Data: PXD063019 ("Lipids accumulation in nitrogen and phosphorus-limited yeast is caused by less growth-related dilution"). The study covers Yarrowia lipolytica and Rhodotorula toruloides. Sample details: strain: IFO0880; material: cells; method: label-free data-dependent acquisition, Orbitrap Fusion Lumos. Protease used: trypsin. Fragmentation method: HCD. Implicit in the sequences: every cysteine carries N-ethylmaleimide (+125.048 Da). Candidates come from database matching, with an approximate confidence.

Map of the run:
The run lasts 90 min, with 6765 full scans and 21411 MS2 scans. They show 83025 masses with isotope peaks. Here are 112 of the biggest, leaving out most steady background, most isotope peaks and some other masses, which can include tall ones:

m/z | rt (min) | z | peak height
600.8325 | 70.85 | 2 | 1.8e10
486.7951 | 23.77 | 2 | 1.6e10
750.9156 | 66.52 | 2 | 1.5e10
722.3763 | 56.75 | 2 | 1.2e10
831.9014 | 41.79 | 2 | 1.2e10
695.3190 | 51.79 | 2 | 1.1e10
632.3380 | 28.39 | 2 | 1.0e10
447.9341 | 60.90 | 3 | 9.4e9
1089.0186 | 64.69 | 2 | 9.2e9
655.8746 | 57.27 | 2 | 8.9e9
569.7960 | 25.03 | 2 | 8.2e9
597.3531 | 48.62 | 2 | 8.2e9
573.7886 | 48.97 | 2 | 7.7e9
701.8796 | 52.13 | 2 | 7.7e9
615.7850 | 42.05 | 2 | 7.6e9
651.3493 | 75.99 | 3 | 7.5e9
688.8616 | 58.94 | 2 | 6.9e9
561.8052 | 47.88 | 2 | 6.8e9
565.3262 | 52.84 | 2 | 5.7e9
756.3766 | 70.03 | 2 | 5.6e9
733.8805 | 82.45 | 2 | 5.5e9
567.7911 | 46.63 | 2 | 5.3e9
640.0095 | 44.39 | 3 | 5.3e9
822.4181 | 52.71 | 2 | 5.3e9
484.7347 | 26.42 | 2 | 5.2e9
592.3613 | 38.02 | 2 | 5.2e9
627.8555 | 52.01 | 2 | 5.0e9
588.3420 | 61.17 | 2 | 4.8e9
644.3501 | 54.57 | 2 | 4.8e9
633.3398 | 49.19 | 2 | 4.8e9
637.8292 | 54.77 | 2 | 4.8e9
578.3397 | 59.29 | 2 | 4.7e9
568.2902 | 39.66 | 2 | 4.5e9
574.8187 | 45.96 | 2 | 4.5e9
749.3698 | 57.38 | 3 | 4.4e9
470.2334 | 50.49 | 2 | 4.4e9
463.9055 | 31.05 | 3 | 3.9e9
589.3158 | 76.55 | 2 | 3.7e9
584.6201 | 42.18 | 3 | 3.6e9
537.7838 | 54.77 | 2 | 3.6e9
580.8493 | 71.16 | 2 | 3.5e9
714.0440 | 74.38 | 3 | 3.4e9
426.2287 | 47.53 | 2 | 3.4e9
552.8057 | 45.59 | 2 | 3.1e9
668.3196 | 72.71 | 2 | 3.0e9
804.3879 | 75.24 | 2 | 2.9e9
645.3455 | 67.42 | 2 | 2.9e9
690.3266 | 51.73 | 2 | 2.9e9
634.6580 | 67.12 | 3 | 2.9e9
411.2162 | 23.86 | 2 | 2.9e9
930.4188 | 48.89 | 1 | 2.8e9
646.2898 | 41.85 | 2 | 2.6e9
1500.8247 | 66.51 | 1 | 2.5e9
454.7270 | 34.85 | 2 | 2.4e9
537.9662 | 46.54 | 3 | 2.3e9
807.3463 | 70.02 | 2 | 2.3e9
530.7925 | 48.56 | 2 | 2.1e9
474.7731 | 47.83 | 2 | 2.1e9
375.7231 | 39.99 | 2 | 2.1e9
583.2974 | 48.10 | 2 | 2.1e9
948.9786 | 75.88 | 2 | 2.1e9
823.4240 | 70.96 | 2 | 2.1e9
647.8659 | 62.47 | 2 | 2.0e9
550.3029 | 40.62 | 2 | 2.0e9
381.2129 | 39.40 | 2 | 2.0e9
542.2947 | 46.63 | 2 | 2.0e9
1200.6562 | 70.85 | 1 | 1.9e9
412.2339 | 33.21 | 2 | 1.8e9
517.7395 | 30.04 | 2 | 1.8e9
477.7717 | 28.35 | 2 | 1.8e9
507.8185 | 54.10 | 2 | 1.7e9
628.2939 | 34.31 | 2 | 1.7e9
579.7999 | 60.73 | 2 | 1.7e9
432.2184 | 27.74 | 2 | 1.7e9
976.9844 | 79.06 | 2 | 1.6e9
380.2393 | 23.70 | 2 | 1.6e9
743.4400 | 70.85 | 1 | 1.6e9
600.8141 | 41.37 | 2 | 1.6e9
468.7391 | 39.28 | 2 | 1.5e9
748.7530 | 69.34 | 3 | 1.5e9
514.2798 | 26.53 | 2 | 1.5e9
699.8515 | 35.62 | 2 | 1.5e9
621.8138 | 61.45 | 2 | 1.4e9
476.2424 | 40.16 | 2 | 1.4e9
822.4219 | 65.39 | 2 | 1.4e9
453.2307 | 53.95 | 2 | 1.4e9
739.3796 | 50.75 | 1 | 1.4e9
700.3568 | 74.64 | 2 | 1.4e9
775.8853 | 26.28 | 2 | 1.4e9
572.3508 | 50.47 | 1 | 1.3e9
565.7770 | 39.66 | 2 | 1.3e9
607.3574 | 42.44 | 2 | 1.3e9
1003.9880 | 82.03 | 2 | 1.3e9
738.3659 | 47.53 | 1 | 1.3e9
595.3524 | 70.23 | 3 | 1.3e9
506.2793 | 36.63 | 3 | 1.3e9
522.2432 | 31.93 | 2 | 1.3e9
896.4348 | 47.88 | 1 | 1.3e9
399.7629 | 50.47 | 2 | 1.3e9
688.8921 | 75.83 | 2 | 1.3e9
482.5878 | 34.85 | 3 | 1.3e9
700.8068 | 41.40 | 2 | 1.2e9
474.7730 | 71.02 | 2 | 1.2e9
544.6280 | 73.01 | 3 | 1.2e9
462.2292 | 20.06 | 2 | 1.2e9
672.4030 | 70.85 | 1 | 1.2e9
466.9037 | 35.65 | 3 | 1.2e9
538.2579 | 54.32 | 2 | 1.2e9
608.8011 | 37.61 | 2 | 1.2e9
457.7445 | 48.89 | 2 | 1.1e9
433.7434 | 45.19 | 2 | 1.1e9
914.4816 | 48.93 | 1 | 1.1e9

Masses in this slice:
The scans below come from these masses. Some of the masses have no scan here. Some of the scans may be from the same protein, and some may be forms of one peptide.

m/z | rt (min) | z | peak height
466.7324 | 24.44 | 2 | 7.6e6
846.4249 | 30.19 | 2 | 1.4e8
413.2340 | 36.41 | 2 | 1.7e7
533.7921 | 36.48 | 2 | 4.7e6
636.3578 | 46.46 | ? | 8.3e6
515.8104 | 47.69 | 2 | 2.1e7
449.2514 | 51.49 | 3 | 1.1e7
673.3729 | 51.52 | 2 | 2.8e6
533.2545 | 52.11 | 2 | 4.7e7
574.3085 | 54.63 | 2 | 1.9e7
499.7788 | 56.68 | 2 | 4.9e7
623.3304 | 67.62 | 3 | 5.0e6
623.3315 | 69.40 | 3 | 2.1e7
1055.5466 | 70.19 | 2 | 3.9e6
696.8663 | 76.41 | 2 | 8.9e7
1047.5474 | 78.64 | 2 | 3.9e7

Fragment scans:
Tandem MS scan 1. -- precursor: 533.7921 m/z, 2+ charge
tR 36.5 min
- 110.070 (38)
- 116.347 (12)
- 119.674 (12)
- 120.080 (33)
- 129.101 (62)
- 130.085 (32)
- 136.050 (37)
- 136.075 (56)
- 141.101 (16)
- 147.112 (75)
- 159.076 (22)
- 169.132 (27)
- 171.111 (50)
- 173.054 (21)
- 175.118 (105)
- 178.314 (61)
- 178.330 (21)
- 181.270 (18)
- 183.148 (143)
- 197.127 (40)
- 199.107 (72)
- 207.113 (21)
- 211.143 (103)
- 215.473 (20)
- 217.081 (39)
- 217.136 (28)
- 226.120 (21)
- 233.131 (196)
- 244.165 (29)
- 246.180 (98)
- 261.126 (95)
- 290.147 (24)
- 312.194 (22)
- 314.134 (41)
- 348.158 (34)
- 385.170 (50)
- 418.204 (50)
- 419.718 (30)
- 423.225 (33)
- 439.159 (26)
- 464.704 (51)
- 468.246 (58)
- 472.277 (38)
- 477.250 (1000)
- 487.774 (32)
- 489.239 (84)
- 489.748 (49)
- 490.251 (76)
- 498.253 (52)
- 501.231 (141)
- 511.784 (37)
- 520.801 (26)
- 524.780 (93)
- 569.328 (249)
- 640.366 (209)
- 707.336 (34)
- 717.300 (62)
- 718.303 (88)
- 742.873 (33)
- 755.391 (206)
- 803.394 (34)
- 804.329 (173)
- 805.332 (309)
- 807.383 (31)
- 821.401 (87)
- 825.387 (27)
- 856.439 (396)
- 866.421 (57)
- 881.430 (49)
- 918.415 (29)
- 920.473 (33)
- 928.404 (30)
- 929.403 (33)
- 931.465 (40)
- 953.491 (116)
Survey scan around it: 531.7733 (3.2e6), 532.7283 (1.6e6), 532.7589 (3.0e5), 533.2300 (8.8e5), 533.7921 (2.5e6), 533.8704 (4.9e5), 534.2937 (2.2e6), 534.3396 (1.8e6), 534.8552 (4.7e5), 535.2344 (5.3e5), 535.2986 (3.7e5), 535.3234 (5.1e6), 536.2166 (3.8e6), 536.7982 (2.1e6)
Identified fragments:
147.112  y1 +K
246.180  y2 +V
472.277  y4 +PE
569.328  y5 +P
640.366  y6 +A
755.391  y7 +D
856.439  y8 +T
953.491  y9 +P
477.250  y9^2
211.143  b2 +LP
312.194  b3 +T
498.253  b5 +DA
821.401  b8 +PPE
920.473  b9 +V
129.101  y1-H2O
130.085  y1-NH3
419.718  y8-H2O^2
468.246  y9-H2O^2
803.394  b8-H2O
183.148  a2
524.780  p-H2O^2
171.111  int PT-CO
199.107  int PT
217.081  int TD
314.134  int PTD
385.170  int PTDA
423.225  int PPEV
Peptide candidates: {"LPTDAPPEVK": "99%"}
Source protein: DNA-directed RNA polymerase subunit (FGENESH: predicted gene_5.196, A0A0K3CE40)

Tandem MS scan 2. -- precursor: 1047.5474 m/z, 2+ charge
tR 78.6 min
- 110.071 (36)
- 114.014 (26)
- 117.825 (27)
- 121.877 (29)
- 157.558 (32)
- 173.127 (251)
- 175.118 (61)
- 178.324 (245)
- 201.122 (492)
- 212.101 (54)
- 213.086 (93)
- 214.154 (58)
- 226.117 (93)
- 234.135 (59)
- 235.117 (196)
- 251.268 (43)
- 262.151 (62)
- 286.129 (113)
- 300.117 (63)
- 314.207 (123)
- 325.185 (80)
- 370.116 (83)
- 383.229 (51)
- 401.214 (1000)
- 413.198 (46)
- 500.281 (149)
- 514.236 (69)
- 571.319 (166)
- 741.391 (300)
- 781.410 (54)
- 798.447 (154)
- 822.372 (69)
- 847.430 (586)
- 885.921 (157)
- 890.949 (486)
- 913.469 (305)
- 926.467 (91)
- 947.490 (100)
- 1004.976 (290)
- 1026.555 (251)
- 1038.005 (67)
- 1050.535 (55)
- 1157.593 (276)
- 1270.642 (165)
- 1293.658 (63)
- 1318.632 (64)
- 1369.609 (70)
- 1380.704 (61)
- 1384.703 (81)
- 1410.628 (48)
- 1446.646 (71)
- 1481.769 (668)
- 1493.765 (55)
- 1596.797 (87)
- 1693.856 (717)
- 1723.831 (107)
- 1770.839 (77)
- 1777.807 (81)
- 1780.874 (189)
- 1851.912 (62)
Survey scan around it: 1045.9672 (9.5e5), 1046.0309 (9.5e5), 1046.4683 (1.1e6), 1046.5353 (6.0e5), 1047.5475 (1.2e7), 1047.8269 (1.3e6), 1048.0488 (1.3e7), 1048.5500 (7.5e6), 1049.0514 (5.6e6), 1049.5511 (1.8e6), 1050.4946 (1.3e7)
Identified fragments:
175.118  y1 +R
401.214  y3 +PE
500.281  y4 +V
571.319  y5 +A
798.447  y7 +QV
913.469  y8 +D
1026.555  y9 +I
1157.593  y10 +M
1481.769  y13 +PNL
741.391  y13^2
1596.797  y14 +D
847.430  y15^2 +P
1780.874  y16 +S
890.949  y16^2
947.490  y17^2 +I
201.122  b2 +TV
314.207  b3 +I
1693.856  b16
781.410  y7-NH3
383.229  b4-H2O
1050.535  b10-H2O
173.127  a2
212.101  int PN
213.086  int PD
300.117  int SPD
325.185  int PNL
Peptide candidates: {"TVISPDPNLMIDQVAVPER": "99%"}
Source protein: DNA-directed RNA polymerase subunit (FGENESH: predicted gene_5.196, A0A0K3CE40)

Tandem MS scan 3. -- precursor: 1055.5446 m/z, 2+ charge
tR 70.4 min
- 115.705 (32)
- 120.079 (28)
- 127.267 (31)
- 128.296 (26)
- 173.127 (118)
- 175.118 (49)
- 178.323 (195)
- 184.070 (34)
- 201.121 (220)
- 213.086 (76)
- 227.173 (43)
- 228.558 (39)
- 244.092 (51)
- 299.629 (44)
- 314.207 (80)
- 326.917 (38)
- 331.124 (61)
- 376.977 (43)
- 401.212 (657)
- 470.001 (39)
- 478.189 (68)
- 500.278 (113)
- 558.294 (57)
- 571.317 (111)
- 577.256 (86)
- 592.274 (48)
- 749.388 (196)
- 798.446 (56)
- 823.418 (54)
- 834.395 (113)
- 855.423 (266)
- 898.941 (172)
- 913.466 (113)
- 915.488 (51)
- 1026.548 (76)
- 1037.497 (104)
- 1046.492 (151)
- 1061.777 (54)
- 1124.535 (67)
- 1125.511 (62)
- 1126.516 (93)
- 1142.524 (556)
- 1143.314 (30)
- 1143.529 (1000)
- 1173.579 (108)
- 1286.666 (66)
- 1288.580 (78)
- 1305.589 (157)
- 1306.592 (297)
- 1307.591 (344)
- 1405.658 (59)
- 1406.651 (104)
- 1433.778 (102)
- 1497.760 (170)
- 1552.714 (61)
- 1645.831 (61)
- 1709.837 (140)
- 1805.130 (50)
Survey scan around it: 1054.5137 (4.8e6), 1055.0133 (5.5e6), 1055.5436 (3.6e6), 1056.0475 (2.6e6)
Relative to scan 2, this peptide measures about 15.99 Da heavier. Recurring here: scan 2's b3, y1, y3, y4, y5, y7, y8 and y9. Shifted by that mass, divided by the ion's charge: that scan's y10 to 1173.579, y13 to 1497.760, y13^2 to 749.388, y15^2 to 855.423, y16^2 to 898.941.
Identified fragments:
175.118  y1 +R
401.212  y3 +PE
500.278  y4 +V
571.317  y5 +A
798.446  y7 +QV
913.466  y8 +D
1026.548  y9 +I
1173.579  y10 +M(ox)
1286.666  y11 +L
1497.760  y13 +PN
749.388  y13^2
1709.837  y15 +PD
855.423  y15^2
898.941  y16^2 +S
201.121  b2 +TV
314.207  b3 +I
1645.831  y15-CH4SO
173.127  a2
Peptide candidates: {"TVISPDPNLM(ox)IDQVAVPER": "99%"}
Source protein: DNA-directed RNA polymerase subunit (FGENESH: predicted gene_5.196, A0A0K3CE40)

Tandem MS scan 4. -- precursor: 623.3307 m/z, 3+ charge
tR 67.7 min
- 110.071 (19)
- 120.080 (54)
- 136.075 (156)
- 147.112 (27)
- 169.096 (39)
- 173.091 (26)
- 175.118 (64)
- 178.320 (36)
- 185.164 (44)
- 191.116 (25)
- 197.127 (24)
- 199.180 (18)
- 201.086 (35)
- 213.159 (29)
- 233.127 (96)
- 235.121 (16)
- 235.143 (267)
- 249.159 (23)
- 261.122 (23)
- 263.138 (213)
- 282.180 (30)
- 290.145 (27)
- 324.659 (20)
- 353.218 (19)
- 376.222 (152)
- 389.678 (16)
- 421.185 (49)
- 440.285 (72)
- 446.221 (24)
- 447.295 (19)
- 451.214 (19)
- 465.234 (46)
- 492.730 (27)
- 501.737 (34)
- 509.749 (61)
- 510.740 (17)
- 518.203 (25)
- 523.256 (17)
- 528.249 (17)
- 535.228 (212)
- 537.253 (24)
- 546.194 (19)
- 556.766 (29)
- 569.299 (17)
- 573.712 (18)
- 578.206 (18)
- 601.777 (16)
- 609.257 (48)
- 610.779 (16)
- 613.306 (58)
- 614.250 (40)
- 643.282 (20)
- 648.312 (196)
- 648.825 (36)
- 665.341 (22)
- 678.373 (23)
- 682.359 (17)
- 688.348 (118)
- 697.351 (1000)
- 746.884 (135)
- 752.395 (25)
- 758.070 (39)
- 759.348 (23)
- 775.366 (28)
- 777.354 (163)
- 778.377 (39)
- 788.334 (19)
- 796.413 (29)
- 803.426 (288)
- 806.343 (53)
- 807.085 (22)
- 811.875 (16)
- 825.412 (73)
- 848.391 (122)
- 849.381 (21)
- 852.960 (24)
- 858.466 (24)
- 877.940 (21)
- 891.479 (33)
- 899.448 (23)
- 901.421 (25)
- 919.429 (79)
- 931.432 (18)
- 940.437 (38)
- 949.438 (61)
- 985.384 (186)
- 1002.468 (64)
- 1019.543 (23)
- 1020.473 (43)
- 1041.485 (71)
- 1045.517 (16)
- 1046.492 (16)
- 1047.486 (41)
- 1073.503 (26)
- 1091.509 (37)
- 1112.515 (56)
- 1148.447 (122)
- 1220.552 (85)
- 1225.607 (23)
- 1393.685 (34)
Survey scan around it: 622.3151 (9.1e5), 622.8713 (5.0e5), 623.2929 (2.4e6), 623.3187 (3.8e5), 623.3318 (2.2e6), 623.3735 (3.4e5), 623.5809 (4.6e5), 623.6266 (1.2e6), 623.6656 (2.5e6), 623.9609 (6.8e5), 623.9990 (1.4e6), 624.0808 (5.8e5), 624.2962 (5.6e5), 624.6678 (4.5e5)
Identified fragments:
175.118  y1 +R
688.348  y6
825.412  y7 +H
940.437  y8 +N(deam)
1041.485  y9 +T
1112.515  y10 +A
556.766  y10^2
1225.607  y11 +L
613.306  y11^2
648.825  y12^2 +A
1393.685  y13 +P
697.351  y13^2
746.884  y14^2 +V
803.426  y15^2 +L
852.960  y16^2 +V
263.138  b2 +YV
376.222  b3 +L
235.143  a2
169.096  int PA
173.091  int AT
185.164  int VL-CO
197.127  int VP
213.159  int VL
282.180  int PAL
353.218  int PALA
110.071  imm. H
136.075  imm. Y
Peptide candidates: {"YVLVPALATN(deam)HGAAQWR": "99%"}
Source protein: DNA-directed RNA polymerase subunit (FGENESH: predicted gene_5.196, A0A0K3CE40)

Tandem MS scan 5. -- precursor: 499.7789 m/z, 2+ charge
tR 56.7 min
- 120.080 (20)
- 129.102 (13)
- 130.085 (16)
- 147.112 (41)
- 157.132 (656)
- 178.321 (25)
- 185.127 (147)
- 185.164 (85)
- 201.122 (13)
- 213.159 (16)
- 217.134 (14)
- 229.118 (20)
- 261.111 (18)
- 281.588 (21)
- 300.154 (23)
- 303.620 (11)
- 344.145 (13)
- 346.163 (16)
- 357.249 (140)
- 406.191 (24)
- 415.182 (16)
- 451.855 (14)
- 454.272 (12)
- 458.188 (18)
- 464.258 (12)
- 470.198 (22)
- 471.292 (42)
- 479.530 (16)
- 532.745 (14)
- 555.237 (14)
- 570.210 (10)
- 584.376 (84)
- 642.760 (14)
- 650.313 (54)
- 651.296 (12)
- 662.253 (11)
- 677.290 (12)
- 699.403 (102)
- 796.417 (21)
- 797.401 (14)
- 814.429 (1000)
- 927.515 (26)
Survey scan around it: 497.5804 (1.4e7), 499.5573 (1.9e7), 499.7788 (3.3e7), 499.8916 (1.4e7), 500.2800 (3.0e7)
Identified fragments:
147.112  y1 +K
357.249  y3 +PL
471.292  y4 +N
584.376  y5 +L
699.403  y6 +D
814.429  y7 +D
927.515  y8 +I
464.258  y8^2
185.127  b2 +AI
300.154  b3 +D
415.182  b4 +D
129.102  y1-H2O
130.085  y1-NH3
796.417  y7-H2O
797.401  y7-NH3
157.132  a2
201.122  int ID-CO
229.118  int ID
344.145  int IDD
458.188  int DDLN
Peptide candidates: {"AIDDLNPLK": "99%"}
Source protein: DNA-directed RNA polymerase subunit (FGENESH: predicted gene_5.196, A0A0K3CE40)

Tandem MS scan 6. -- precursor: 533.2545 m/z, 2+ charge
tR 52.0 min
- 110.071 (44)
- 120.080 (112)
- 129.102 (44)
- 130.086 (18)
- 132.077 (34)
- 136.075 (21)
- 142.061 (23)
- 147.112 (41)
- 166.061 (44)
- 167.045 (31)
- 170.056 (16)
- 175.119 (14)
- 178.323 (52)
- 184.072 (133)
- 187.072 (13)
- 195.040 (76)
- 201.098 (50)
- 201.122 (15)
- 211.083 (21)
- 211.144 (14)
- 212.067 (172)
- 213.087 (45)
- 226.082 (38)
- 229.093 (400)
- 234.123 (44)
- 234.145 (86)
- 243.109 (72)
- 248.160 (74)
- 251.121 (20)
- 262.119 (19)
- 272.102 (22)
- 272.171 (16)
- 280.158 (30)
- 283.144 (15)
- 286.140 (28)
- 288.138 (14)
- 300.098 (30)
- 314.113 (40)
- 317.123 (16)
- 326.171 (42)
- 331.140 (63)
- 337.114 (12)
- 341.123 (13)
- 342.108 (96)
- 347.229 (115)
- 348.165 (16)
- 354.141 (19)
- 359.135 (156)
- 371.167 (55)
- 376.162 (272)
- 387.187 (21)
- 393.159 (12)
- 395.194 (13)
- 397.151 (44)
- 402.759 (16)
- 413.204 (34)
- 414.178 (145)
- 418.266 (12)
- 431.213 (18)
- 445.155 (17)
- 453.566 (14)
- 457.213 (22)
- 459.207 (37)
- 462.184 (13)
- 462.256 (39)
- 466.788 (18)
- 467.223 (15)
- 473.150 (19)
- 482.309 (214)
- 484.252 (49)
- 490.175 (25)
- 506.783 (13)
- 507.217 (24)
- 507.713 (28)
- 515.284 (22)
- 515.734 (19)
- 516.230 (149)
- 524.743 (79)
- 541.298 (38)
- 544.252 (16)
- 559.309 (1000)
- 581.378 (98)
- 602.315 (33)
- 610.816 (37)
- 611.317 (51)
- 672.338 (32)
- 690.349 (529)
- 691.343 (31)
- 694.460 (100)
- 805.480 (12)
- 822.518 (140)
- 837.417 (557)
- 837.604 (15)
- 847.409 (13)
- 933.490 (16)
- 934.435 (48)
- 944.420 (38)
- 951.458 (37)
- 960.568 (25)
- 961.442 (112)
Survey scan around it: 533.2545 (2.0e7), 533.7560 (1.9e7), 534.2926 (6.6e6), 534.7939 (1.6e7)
Identified fragments:
147.112  y1 +K
234.145  y2 +S
347.229  y3 +L
462.256  y4 +D
559.309  y5 +P
280.158  y5^2
690.349  y6 +M
837.417  y7 +F
951.458  y8 +N
229.093  b2 +NN
376.162  b3 +F
129.102  y1-H2O
130.086  y1-NH3
541.298  y5-H2O
672.338  y6-H2O
934.435  y8-NH3
211.083  b2-H2O
212.067  b2-NH3
359.135  b3-NH3
490.175  b4-NH3
201.098  a2
348.165  a3
524.743  p-NH3^2
201.122  int LS
213.087  int PD
234.123  int NF-CO
262.119  int NF
326.171  int PDL
393.159  int NFM
413.204  int PDLS
457.213  int MPDL
120.080  imm. F
Peptide candidates: {"NNFMPDLSK": "99%"}
Source protein: DNA-directed RNA polymerase subunit (FGENESH: predicted gene_5.196, A0A0K3CE40)
Likely interfering peptide: NQQLVPLPR (2+, m/z 532.81): y1 175.119, b2 243.109, y2 272.171, b3 371.167, y4 482.309, b4 484.252, y5 581.378, y6 694.460, y7 822.518

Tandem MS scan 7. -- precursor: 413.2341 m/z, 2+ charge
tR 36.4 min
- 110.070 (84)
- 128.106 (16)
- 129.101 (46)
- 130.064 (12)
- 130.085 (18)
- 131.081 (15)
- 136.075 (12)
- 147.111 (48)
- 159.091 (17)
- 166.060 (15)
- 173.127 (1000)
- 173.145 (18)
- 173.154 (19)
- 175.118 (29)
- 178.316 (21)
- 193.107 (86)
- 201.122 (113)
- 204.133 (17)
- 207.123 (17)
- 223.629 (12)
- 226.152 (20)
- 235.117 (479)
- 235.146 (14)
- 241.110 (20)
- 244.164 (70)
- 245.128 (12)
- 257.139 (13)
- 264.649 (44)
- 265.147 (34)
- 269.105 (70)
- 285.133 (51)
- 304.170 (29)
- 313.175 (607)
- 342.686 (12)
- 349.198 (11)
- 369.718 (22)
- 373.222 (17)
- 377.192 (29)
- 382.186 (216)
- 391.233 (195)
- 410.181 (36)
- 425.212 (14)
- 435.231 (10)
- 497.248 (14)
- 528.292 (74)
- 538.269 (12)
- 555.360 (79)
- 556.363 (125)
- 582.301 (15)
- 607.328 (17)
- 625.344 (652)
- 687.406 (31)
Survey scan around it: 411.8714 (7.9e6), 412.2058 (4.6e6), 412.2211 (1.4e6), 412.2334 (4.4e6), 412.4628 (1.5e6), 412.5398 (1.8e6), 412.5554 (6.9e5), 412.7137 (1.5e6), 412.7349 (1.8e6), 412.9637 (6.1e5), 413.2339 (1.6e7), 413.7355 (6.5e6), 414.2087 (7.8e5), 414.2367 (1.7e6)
Identified fragments:
147.111  y1 +K
244.164  y2 +P
391.233  y3 +F
528.292  y4 +H
264.649  y4^2
625.344  y5 +P
313.175  y5^2
369.718  y6^2 +L
201.122  b2 +SL
435.231  b4 +PH
582.301  b5 +F
129.101  y1-H2O
130.085  y1-NH3
226.152  y2-H2O
373.222  y3-H2O
173.127  a2
207.123  int PH-CO
235.117  int PH
245.128  int FP
257.139  int HF-CO
285.133  int HF
382.186  int PHF
110.070  imm. H
Peptide candidates: {"SLPHFPK": "99%"}
Source protein: DNA-directed RNA polymerase subunit (FGENESH: predicted gene_5.196, A0A0K3CE40)

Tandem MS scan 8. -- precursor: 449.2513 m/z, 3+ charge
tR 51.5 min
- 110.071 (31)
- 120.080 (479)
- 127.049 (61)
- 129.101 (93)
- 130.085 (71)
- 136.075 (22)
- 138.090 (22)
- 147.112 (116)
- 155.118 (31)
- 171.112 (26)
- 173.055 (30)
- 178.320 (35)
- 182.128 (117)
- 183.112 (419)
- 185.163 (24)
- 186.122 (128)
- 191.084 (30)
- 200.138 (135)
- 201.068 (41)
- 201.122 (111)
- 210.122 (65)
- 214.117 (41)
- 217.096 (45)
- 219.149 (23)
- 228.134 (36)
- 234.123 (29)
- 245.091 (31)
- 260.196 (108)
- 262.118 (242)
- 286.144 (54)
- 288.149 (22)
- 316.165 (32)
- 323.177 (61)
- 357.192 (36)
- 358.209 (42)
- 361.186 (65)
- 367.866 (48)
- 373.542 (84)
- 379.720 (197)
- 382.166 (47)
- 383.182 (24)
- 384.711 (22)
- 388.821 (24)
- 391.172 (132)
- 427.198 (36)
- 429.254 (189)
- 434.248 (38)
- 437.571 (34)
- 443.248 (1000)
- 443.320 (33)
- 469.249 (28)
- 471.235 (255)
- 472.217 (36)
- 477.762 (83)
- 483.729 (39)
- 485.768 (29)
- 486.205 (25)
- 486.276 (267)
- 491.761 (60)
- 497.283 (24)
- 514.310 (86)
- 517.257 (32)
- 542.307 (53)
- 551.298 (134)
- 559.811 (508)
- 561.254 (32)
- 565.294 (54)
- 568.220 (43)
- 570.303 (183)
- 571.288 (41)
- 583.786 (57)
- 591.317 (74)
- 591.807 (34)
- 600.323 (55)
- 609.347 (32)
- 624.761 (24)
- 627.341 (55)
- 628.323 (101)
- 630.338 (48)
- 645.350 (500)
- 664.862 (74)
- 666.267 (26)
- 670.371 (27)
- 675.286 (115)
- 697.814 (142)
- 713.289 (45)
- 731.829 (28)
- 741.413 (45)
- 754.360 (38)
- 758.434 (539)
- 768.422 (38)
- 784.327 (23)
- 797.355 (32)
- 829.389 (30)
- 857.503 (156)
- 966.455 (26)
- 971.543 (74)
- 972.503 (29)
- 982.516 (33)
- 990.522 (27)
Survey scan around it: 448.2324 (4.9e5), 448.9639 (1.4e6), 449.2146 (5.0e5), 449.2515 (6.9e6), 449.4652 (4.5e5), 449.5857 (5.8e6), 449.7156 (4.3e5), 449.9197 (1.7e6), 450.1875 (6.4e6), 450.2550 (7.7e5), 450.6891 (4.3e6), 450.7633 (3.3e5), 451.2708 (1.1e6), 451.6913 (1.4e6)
Identified fragments:
147.112  y1 +K
358.209  y3 +PN
514.310  y4 +R
645.350  y5 +M
323.177  y5^2
758.434  y6 +L
379.720  y6^2
857.503  y7 +V
429.254  y7^2
971.543  y8 +N
486.276  y8^2
559.811  y9^2 +F
373.542  y9^3
609.347  y10^2 +V
228.134  b2 +QV
600.323  b10^2
129.101  y1-H2O
130.085  y1-NH3
497.283  y4-NH3
628.323  y5-NH3
741.413  y6-NH3
477.762  y8-NH3^2
551.298  y9-NH3^2
210.122  b2-H2O
357.192  b3-H2O
471.235  b4-H2O
472.217  b4-NH3
570.303  b5-H2O
571.288  b5-NH3
485.768  b8-H2O^2
591.317  b10-H2O^2
591.807  b10-NH3^2
200.138  a2
443.248  p-H2O^3
186.122  int NV-CO
214.117  int NV
234.123  int FN-CO
262.118  int FN
288.149  int MR
361.186  int VFN
120.080  imm. F
Peptide candidates: {"QVFNVLMRPNK": "99%"}
Source protein: DNA-directed RNA polymerase subunit (FGENESH: predicted gene_5.196, A0A0K3CE40)

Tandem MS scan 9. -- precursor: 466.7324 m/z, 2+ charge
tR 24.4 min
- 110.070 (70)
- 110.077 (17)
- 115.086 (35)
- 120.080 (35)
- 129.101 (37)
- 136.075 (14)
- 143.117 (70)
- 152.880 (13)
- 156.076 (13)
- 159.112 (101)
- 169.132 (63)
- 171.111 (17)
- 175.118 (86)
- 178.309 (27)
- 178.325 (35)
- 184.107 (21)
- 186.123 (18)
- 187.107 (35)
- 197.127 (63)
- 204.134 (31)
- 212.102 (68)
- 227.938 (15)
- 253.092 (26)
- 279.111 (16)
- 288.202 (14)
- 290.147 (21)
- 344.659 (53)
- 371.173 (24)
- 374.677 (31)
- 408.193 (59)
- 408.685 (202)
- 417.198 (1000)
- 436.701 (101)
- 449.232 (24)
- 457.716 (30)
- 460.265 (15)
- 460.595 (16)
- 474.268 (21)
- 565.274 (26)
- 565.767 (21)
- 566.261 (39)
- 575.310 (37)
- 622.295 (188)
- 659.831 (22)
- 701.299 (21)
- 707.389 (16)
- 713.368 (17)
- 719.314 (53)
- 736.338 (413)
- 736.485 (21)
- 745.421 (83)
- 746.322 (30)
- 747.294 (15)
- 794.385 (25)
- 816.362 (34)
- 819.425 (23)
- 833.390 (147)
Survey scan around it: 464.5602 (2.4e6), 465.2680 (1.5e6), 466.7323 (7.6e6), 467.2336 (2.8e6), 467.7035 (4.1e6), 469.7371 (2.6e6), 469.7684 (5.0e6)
Identified fragments:
175.118  y1 +R
290.147  y2 +D
565.274  y4 +FQ
622.295  y5 +G
736.338  y6 +N
833.390  y7 +P
417.198  y7^2
197.127  b2 +VP
719.314  y6-NH3
816.362  y7-NH3
408.193  y7-H2O^2
408.685  y7-NH3^2
169.132  a2
184.107  int PN-CO
212.102  int PN
120.080  imm. F
Peptide candidates: {"VPNGFQDR": "99%"}
Source protein: DNA-directed RNA polymerase subunit (FGENESH: predicted gene_5.196, A0A0K3CE40)

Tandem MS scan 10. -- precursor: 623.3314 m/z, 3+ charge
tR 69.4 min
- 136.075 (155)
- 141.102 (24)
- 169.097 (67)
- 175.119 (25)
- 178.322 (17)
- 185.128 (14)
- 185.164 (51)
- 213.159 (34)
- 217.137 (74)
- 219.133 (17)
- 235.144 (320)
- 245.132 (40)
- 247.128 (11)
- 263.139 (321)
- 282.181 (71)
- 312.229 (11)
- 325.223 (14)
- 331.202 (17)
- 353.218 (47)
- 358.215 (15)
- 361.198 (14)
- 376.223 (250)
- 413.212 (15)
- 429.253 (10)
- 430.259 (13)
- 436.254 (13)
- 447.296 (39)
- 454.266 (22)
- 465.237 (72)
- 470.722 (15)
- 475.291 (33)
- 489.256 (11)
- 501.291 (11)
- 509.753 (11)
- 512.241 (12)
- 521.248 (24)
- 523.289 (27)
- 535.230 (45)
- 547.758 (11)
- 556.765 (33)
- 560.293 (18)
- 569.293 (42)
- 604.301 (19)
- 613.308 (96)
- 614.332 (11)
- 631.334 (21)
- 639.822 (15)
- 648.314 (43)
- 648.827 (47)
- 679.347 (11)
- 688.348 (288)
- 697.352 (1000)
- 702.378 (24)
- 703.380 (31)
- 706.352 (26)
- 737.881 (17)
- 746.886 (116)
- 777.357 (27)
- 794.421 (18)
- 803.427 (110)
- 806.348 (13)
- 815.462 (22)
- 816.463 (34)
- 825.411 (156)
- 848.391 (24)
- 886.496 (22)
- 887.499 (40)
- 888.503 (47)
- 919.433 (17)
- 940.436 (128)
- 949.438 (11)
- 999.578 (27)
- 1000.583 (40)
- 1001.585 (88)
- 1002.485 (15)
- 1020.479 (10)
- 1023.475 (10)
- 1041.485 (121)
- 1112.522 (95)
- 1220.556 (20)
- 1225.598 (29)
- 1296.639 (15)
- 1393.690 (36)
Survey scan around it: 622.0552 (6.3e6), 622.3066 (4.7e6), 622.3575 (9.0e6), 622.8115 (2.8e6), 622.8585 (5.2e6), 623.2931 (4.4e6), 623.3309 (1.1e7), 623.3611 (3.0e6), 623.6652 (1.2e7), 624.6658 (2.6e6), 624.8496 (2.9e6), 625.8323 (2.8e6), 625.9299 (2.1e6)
Same precursor as scan 4, but 2 min later. Shared peaks include that scan's y10^2, y11, y11^2, y12^2, y13, y13^2, y14^2 and y15^2.
Identified fragments:
175.119  y1 +R
361.198  y2 +W
489.256  y3 +Q
245.132  y3^2
560.293  y4 +A
631.334  y5 +A
688.348  y6 +G
825.411  y7 +H
413.212  y7^2
940.436  y8 +N(deam)
470.722  y8^2
1041.485  y9 +T
521.248  y9^2
1112.522  y10 +A
556.765  y10^2
1225.598  y11 +L
613.308  y11^2
1296.639  y12 +A
648.827  y12^2
1393.690  y13 +P
697.352  y13^2
746.886  y14^2 +V
803.427  y15^2 +L
263.139  b2 +YV
376.223  b3 +L
475.291  b4 +V
1023.475  y9-H2O
512.241  y9-H2O^2
547.758  y10-H2O^2
604.301  y11-H2O^2
639.822  y12-H2O^2
737.881  y14-H2O^2
794.421  y15-H2O^2
358.215  b3-H2O
235.144  a2
447.296  a4
141.102  int PA-CO
169.097  int PA
185.128  int AL
185.164  int VL-CO
213.159  int VL
282.181  int PAL
312.229  int VLV
353.218  int PALA
454.266  int PALAT
569.293  int PALATN(deam)
136.075  imm. Y
Peptide candidates: {"YVLVPALATN(deam)HGAAQWR": "99%"}
Source protein: DNA-directed RNA polymerase subunit (FGENESH: predicted gene_5.196, A0A0K3CE40)

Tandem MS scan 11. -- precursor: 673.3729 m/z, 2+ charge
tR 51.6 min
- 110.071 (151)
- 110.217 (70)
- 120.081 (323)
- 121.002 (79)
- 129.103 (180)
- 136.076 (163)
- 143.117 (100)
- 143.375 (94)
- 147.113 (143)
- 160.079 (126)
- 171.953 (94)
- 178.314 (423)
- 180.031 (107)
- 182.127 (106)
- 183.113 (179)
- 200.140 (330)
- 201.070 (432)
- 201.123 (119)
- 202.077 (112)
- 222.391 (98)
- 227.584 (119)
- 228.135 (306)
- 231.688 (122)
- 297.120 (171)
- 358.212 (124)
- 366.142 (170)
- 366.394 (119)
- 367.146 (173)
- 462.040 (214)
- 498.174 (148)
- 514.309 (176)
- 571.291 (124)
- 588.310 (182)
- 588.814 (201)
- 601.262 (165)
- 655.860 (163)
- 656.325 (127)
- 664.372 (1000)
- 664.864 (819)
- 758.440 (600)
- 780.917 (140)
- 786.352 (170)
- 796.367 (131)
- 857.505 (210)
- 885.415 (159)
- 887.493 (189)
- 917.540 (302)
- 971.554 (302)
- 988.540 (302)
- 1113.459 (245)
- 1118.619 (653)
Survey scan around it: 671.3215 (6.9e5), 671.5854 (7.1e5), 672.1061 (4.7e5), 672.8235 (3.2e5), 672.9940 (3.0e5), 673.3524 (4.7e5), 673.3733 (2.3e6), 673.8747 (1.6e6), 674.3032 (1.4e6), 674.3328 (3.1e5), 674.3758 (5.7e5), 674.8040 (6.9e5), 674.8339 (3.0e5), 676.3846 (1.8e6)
The same neutral mass as scan 8, in a different charge state and at about the same time. Recurring here: that scan's b2, y1, y3, y4, y6, y7 and y8.
Identified fragments:
147.113  y1 +K
358.212  y3 +PN
514.309  y4 +R
758.440  y6 +LM
857.505  y7 +V
971.554  y8 +N
1118.619  y9 +F
228.135  b2 +QV
588.310  b5 +FNV
988.540  b8 +LMR
129.103  y1-H2O
571.291  b5-NH3
200.140  a2
664.372  p-H2O^2
664.864  p-NH3^2
120.081  imm. F
Peptide candidates: {"QVFNVLMRPNK": "99%"}
Source protein: DNA-directed RNA polymerase subunit (FGENESH: predicted gene_5.196, A0A0K3CE40)

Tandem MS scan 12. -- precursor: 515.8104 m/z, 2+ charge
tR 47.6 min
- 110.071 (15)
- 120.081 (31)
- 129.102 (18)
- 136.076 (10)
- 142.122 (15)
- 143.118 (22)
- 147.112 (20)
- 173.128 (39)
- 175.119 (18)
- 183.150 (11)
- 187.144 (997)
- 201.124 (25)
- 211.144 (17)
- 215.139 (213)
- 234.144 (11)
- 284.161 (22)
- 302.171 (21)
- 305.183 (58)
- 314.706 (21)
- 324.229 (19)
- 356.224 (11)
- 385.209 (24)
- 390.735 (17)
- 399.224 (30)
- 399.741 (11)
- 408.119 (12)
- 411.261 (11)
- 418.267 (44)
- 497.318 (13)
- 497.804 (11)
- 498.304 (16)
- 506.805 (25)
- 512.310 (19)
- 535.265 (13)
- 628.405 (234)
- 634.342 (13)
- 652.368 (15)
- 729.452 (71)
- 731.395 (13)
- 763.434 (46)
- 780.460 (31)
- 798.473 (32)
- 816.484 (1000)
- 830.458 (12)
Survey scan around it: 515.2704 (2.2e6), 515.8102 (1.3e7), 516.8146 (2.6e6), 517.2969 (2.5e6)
Identified fragments:
147.112  y1 +K
305.183  y3 +SA
418.267  y4 +I
628.405  y6 +PI
314.706  y6^2
729.452  y7 +T
816.484  y8 +S
215.139  b2 +TI
302.171  b3 +S
129.102  y1-H2O
201.124  y2-NH3
356.224  y7-H2O^2
798.473  y8-H2O
399.741  y8-H2O^2
284.161  b3-H2O
385.209  b4-H2O
187.144  a2
506.805  p-H2O^2
183.150  int PI-CO
211.144  int PI
324.229  int PII
399.224  int ISTP
411.261  int PIIS
Peptide candidates: {"TISTPIISAK": "99%"}
Source protein: DNA-directed RNA polymerase subunit (FGENESH: predicted gene_5.196, A0A0K3CE40)

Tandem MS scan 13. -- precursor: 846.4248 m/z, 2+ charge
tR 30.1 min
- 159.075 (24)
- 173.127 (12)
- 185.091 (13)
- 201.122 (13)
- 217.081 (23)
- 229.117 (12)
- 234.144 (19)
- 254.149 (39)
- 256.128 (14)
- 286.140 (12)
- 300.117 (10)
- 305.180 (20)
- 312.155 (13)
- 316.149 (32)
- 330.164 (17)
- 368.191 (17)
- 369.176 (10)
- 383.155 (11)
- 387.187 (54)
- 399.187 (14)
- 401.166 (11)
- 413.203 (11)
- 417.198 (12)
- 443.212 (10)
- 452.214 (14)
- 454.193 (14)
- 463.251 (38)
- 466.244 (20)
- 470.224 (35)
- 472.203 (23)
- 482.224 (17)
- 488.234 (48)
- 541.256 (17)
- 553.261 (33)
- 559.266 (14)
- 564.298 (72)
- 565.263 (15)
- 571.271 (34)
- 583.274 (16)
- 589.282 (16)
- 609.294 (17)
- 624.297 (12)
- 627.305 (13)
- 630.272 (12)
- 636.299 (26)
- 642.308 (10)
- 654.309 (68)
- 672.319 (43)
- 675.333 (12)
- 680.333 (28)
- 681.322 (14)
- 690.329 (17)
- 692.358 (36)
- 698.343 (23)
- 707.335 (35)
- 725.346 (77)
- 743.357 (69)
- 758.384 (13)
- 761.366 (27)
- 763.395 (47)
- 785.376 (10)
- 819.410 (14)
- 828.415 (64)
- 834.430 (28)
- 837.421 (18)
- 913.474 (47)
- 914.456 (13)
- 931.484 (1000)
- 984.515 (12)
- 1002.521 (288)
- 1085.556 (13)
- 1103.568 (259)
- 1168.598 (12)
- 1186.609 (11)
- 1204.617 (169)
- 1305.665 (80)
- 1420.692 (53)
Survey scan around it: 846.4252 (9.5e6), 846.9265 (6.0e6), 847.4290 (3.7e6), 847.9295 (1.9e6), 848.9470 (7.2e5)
Identified fragments:
234.144  y2 +SK
305.180  y3 +A
463.251  y5 +GT
564.298  y6 +T
692.358  y7 +Q
763.395  y8 +A
834.430  y9 +A
931.484  y10 +P
466.244  y10^2
1002.521  y11 +A
1103.568  y12 +T
1204.617  y13 +T
1305.665  y14 +T
1420.692  y15 +D
159.075  b2 +AS
387.187  b4 +LD
488.234  b5 +T
589.282  b6 +T
690.329  b7 +T
761.366  b8 +A
675.333  y7-NH3
913.474  y10-H2O
914.456  y10-NH3
984.515  y11-H2O
1085.556  y12-H2O
1186.609  y13-H2O
758.384  y16-H2O^2
254.149  b3-H2O
369.176  b4-H2O
470.224  b5-H2O
571.271  b6-H2O
672.319  b7-H2O
743.357  b8-H2O
837.421  p-H2O^2
173.127  int SL-CO
201.122  int SL
217.081  int DT
229.117  int LD
312.155  int LDT-H2O
316.149  int SLD
330.164  int LDT
368.191  int PAAQ
417.198  int SLDT
Peptide candidates: {"ASLDTTTAPAAQTGTASK": "99%"}
Source protein: UTP--glucose-1-phosphate uridylyltransferase (RHTO0S_02e00452g, A0A061AFK2)

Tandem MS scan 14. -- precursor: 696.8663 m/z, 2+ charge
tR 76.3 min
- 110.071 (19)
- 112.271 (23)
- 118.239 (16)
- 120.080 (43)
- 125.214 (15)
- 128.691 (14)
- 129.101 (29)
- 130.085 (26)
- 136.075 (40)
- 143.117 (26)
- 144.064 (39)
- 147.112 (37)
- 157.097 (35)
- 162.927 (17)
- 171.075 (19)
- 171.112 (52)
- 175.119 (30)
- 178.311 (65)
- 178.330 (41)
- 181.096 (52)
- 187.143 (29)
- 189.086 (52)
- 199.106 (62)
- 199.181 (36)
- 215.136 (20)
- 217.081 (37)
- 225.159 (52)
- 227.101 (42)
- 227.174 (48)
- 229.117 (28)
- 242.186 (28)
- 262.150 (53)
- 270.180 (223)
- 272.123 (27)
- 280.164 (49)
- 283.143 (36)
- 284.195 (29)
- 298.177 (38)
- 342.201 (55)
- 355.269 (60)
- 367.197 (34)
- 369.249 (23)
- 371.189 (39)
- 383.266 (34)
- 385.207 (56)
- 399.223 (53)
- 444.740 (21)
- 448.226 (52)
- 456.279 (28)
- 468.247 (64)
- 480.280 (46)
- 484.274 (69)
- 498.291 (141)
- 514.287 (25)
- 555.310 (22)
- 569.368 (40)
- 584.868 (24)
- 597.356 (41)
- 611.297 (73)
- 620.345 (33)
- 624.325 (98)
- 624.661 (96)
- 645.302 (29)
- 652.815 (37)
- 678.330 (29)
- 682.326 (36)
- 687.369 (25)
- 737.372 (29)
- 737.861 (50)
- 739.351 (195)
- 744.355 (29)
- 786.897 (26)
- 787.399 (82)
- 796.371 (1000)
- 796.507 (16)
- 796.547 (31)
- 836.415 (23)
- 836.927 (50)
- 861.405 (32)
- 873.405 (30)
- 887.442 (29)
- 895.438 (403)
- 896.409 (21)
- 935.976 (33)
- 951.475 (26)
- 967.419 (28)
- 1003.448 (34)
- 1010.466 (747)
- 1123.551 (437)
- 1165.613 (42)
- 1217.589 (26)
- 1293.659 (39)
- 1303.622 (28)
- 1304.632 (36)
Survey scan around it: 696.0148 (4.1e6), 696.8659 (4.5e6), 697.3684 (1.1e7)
Identified fragments:
175.119  y1 +R
262.150  y2 +S
448.226  y3 +W
611.297  y4 +Y
682.326  y5 +A
739.351  y6 +G
796.371  y7 +G
895.438  y8 +V
1010.466  y9 +D
1123.551  y10 +L
1293.659  y12 +GI
157.097  b2 +VG
270.180  b3 +I
383.266  b4 +L
498.291  b5 +D
597.356  b6 +V
480.280  b5-H2O
129.101  a2
242.186  a3
355.269  a4
569.368  a6
143.117  int GI-CO
171.112  int GI
199.181  int IL-CO
227.174  int IL
229.117  int LD
272.123  int DVG
284.195  int GIL
342.201  int ILD
385.207  int LDVG
399.223  int GILD
136.075  imm. Y
Peptide candidates: {"VGILDVGGAYWSR": "99%"}
Source protein: DNA-directed RNA polymerase subunit (FGENESH: predicted gene_5.196, A0A0K3CE40)

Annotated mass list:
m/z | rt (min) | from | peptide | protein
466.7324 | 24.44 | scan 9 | VPNGFQDR | DNA-directed RNA polymerase subunit (A0A0K3CE40)
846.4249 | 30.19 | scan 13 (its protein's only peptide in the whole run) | ASLDTTTAPAAQTGTASK | UTP--glucose-1-phosphate uridylyltransferase (A0A061AFK2) (rests on one peptide)
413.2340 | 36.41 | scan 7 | SLPHFPK | DNA-directed RNA polymerase subunit (A0A0K3CE40)
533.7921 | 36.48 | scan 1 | LPTDAPPEVK | DNA-directed RNA polymerase subunit (A0A0K3CE40)
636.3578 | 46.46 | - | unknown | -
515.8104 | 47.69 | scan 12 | TISTPIISAK | DNA-directed RNA polymerase subunit (A0A0K3CE40)
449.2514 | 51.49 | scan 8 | QVFNVLMRPNK | DNA-directed RNA polymerase subunit (A0A0K3CE40)
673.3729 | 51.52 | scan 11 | QVFNVLMRPNK | DNA-directed RNA polymerase subunit (A0A0K3CE40)
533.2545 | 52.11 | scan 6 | NNFMPDLSK | DNA-directed RNA polymerase subunit (A0A0K3CE40)
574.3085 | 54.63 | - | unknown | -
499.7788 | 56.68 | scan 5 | AIDDLNPLK | DNA-directed RNA polymerase subunit (A0A0K3CE40)
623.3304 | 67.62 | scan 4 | YVLVPALATN(deam)HGAAQWR | DNA-directed RNA polymerase subunit (A0A0K3CE40)
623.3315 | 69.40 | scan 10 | YVLVPALATN(deam)HGAAQWR | DNA-directed RNA polymerase subunit (A0A0K3CE40)
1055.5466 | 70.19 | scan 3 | TVISPDPNLM(ox)IDQVAVPER | DNA-directed RNA polymerase subunit (A0A0K3CE40)
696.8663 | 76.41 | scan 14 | VGILDVGGAYWSR | DNA-directed RNA polymerase subunit (A0A0K3CE40)
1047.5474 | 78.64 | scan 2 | TVISPDPNLMIDQVAVPER | DNA-directed RNA polymerase subunit (A0A0K3CE40)

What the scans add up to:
- Scans 1, 2, 3, 4, 5, 6, 7, 8, 9, 10, 11, 12 and 14: 10 peptides of DNA-directed RNA polymerase subunit (FGENESH: predicted gene_5.196, A0A0K3CE40). These scans cover residues 165-181, 211-219, 239-261, 568-576, 718-736, 948-958, 1166-1180 and 1472-1481 of its 1804 residues.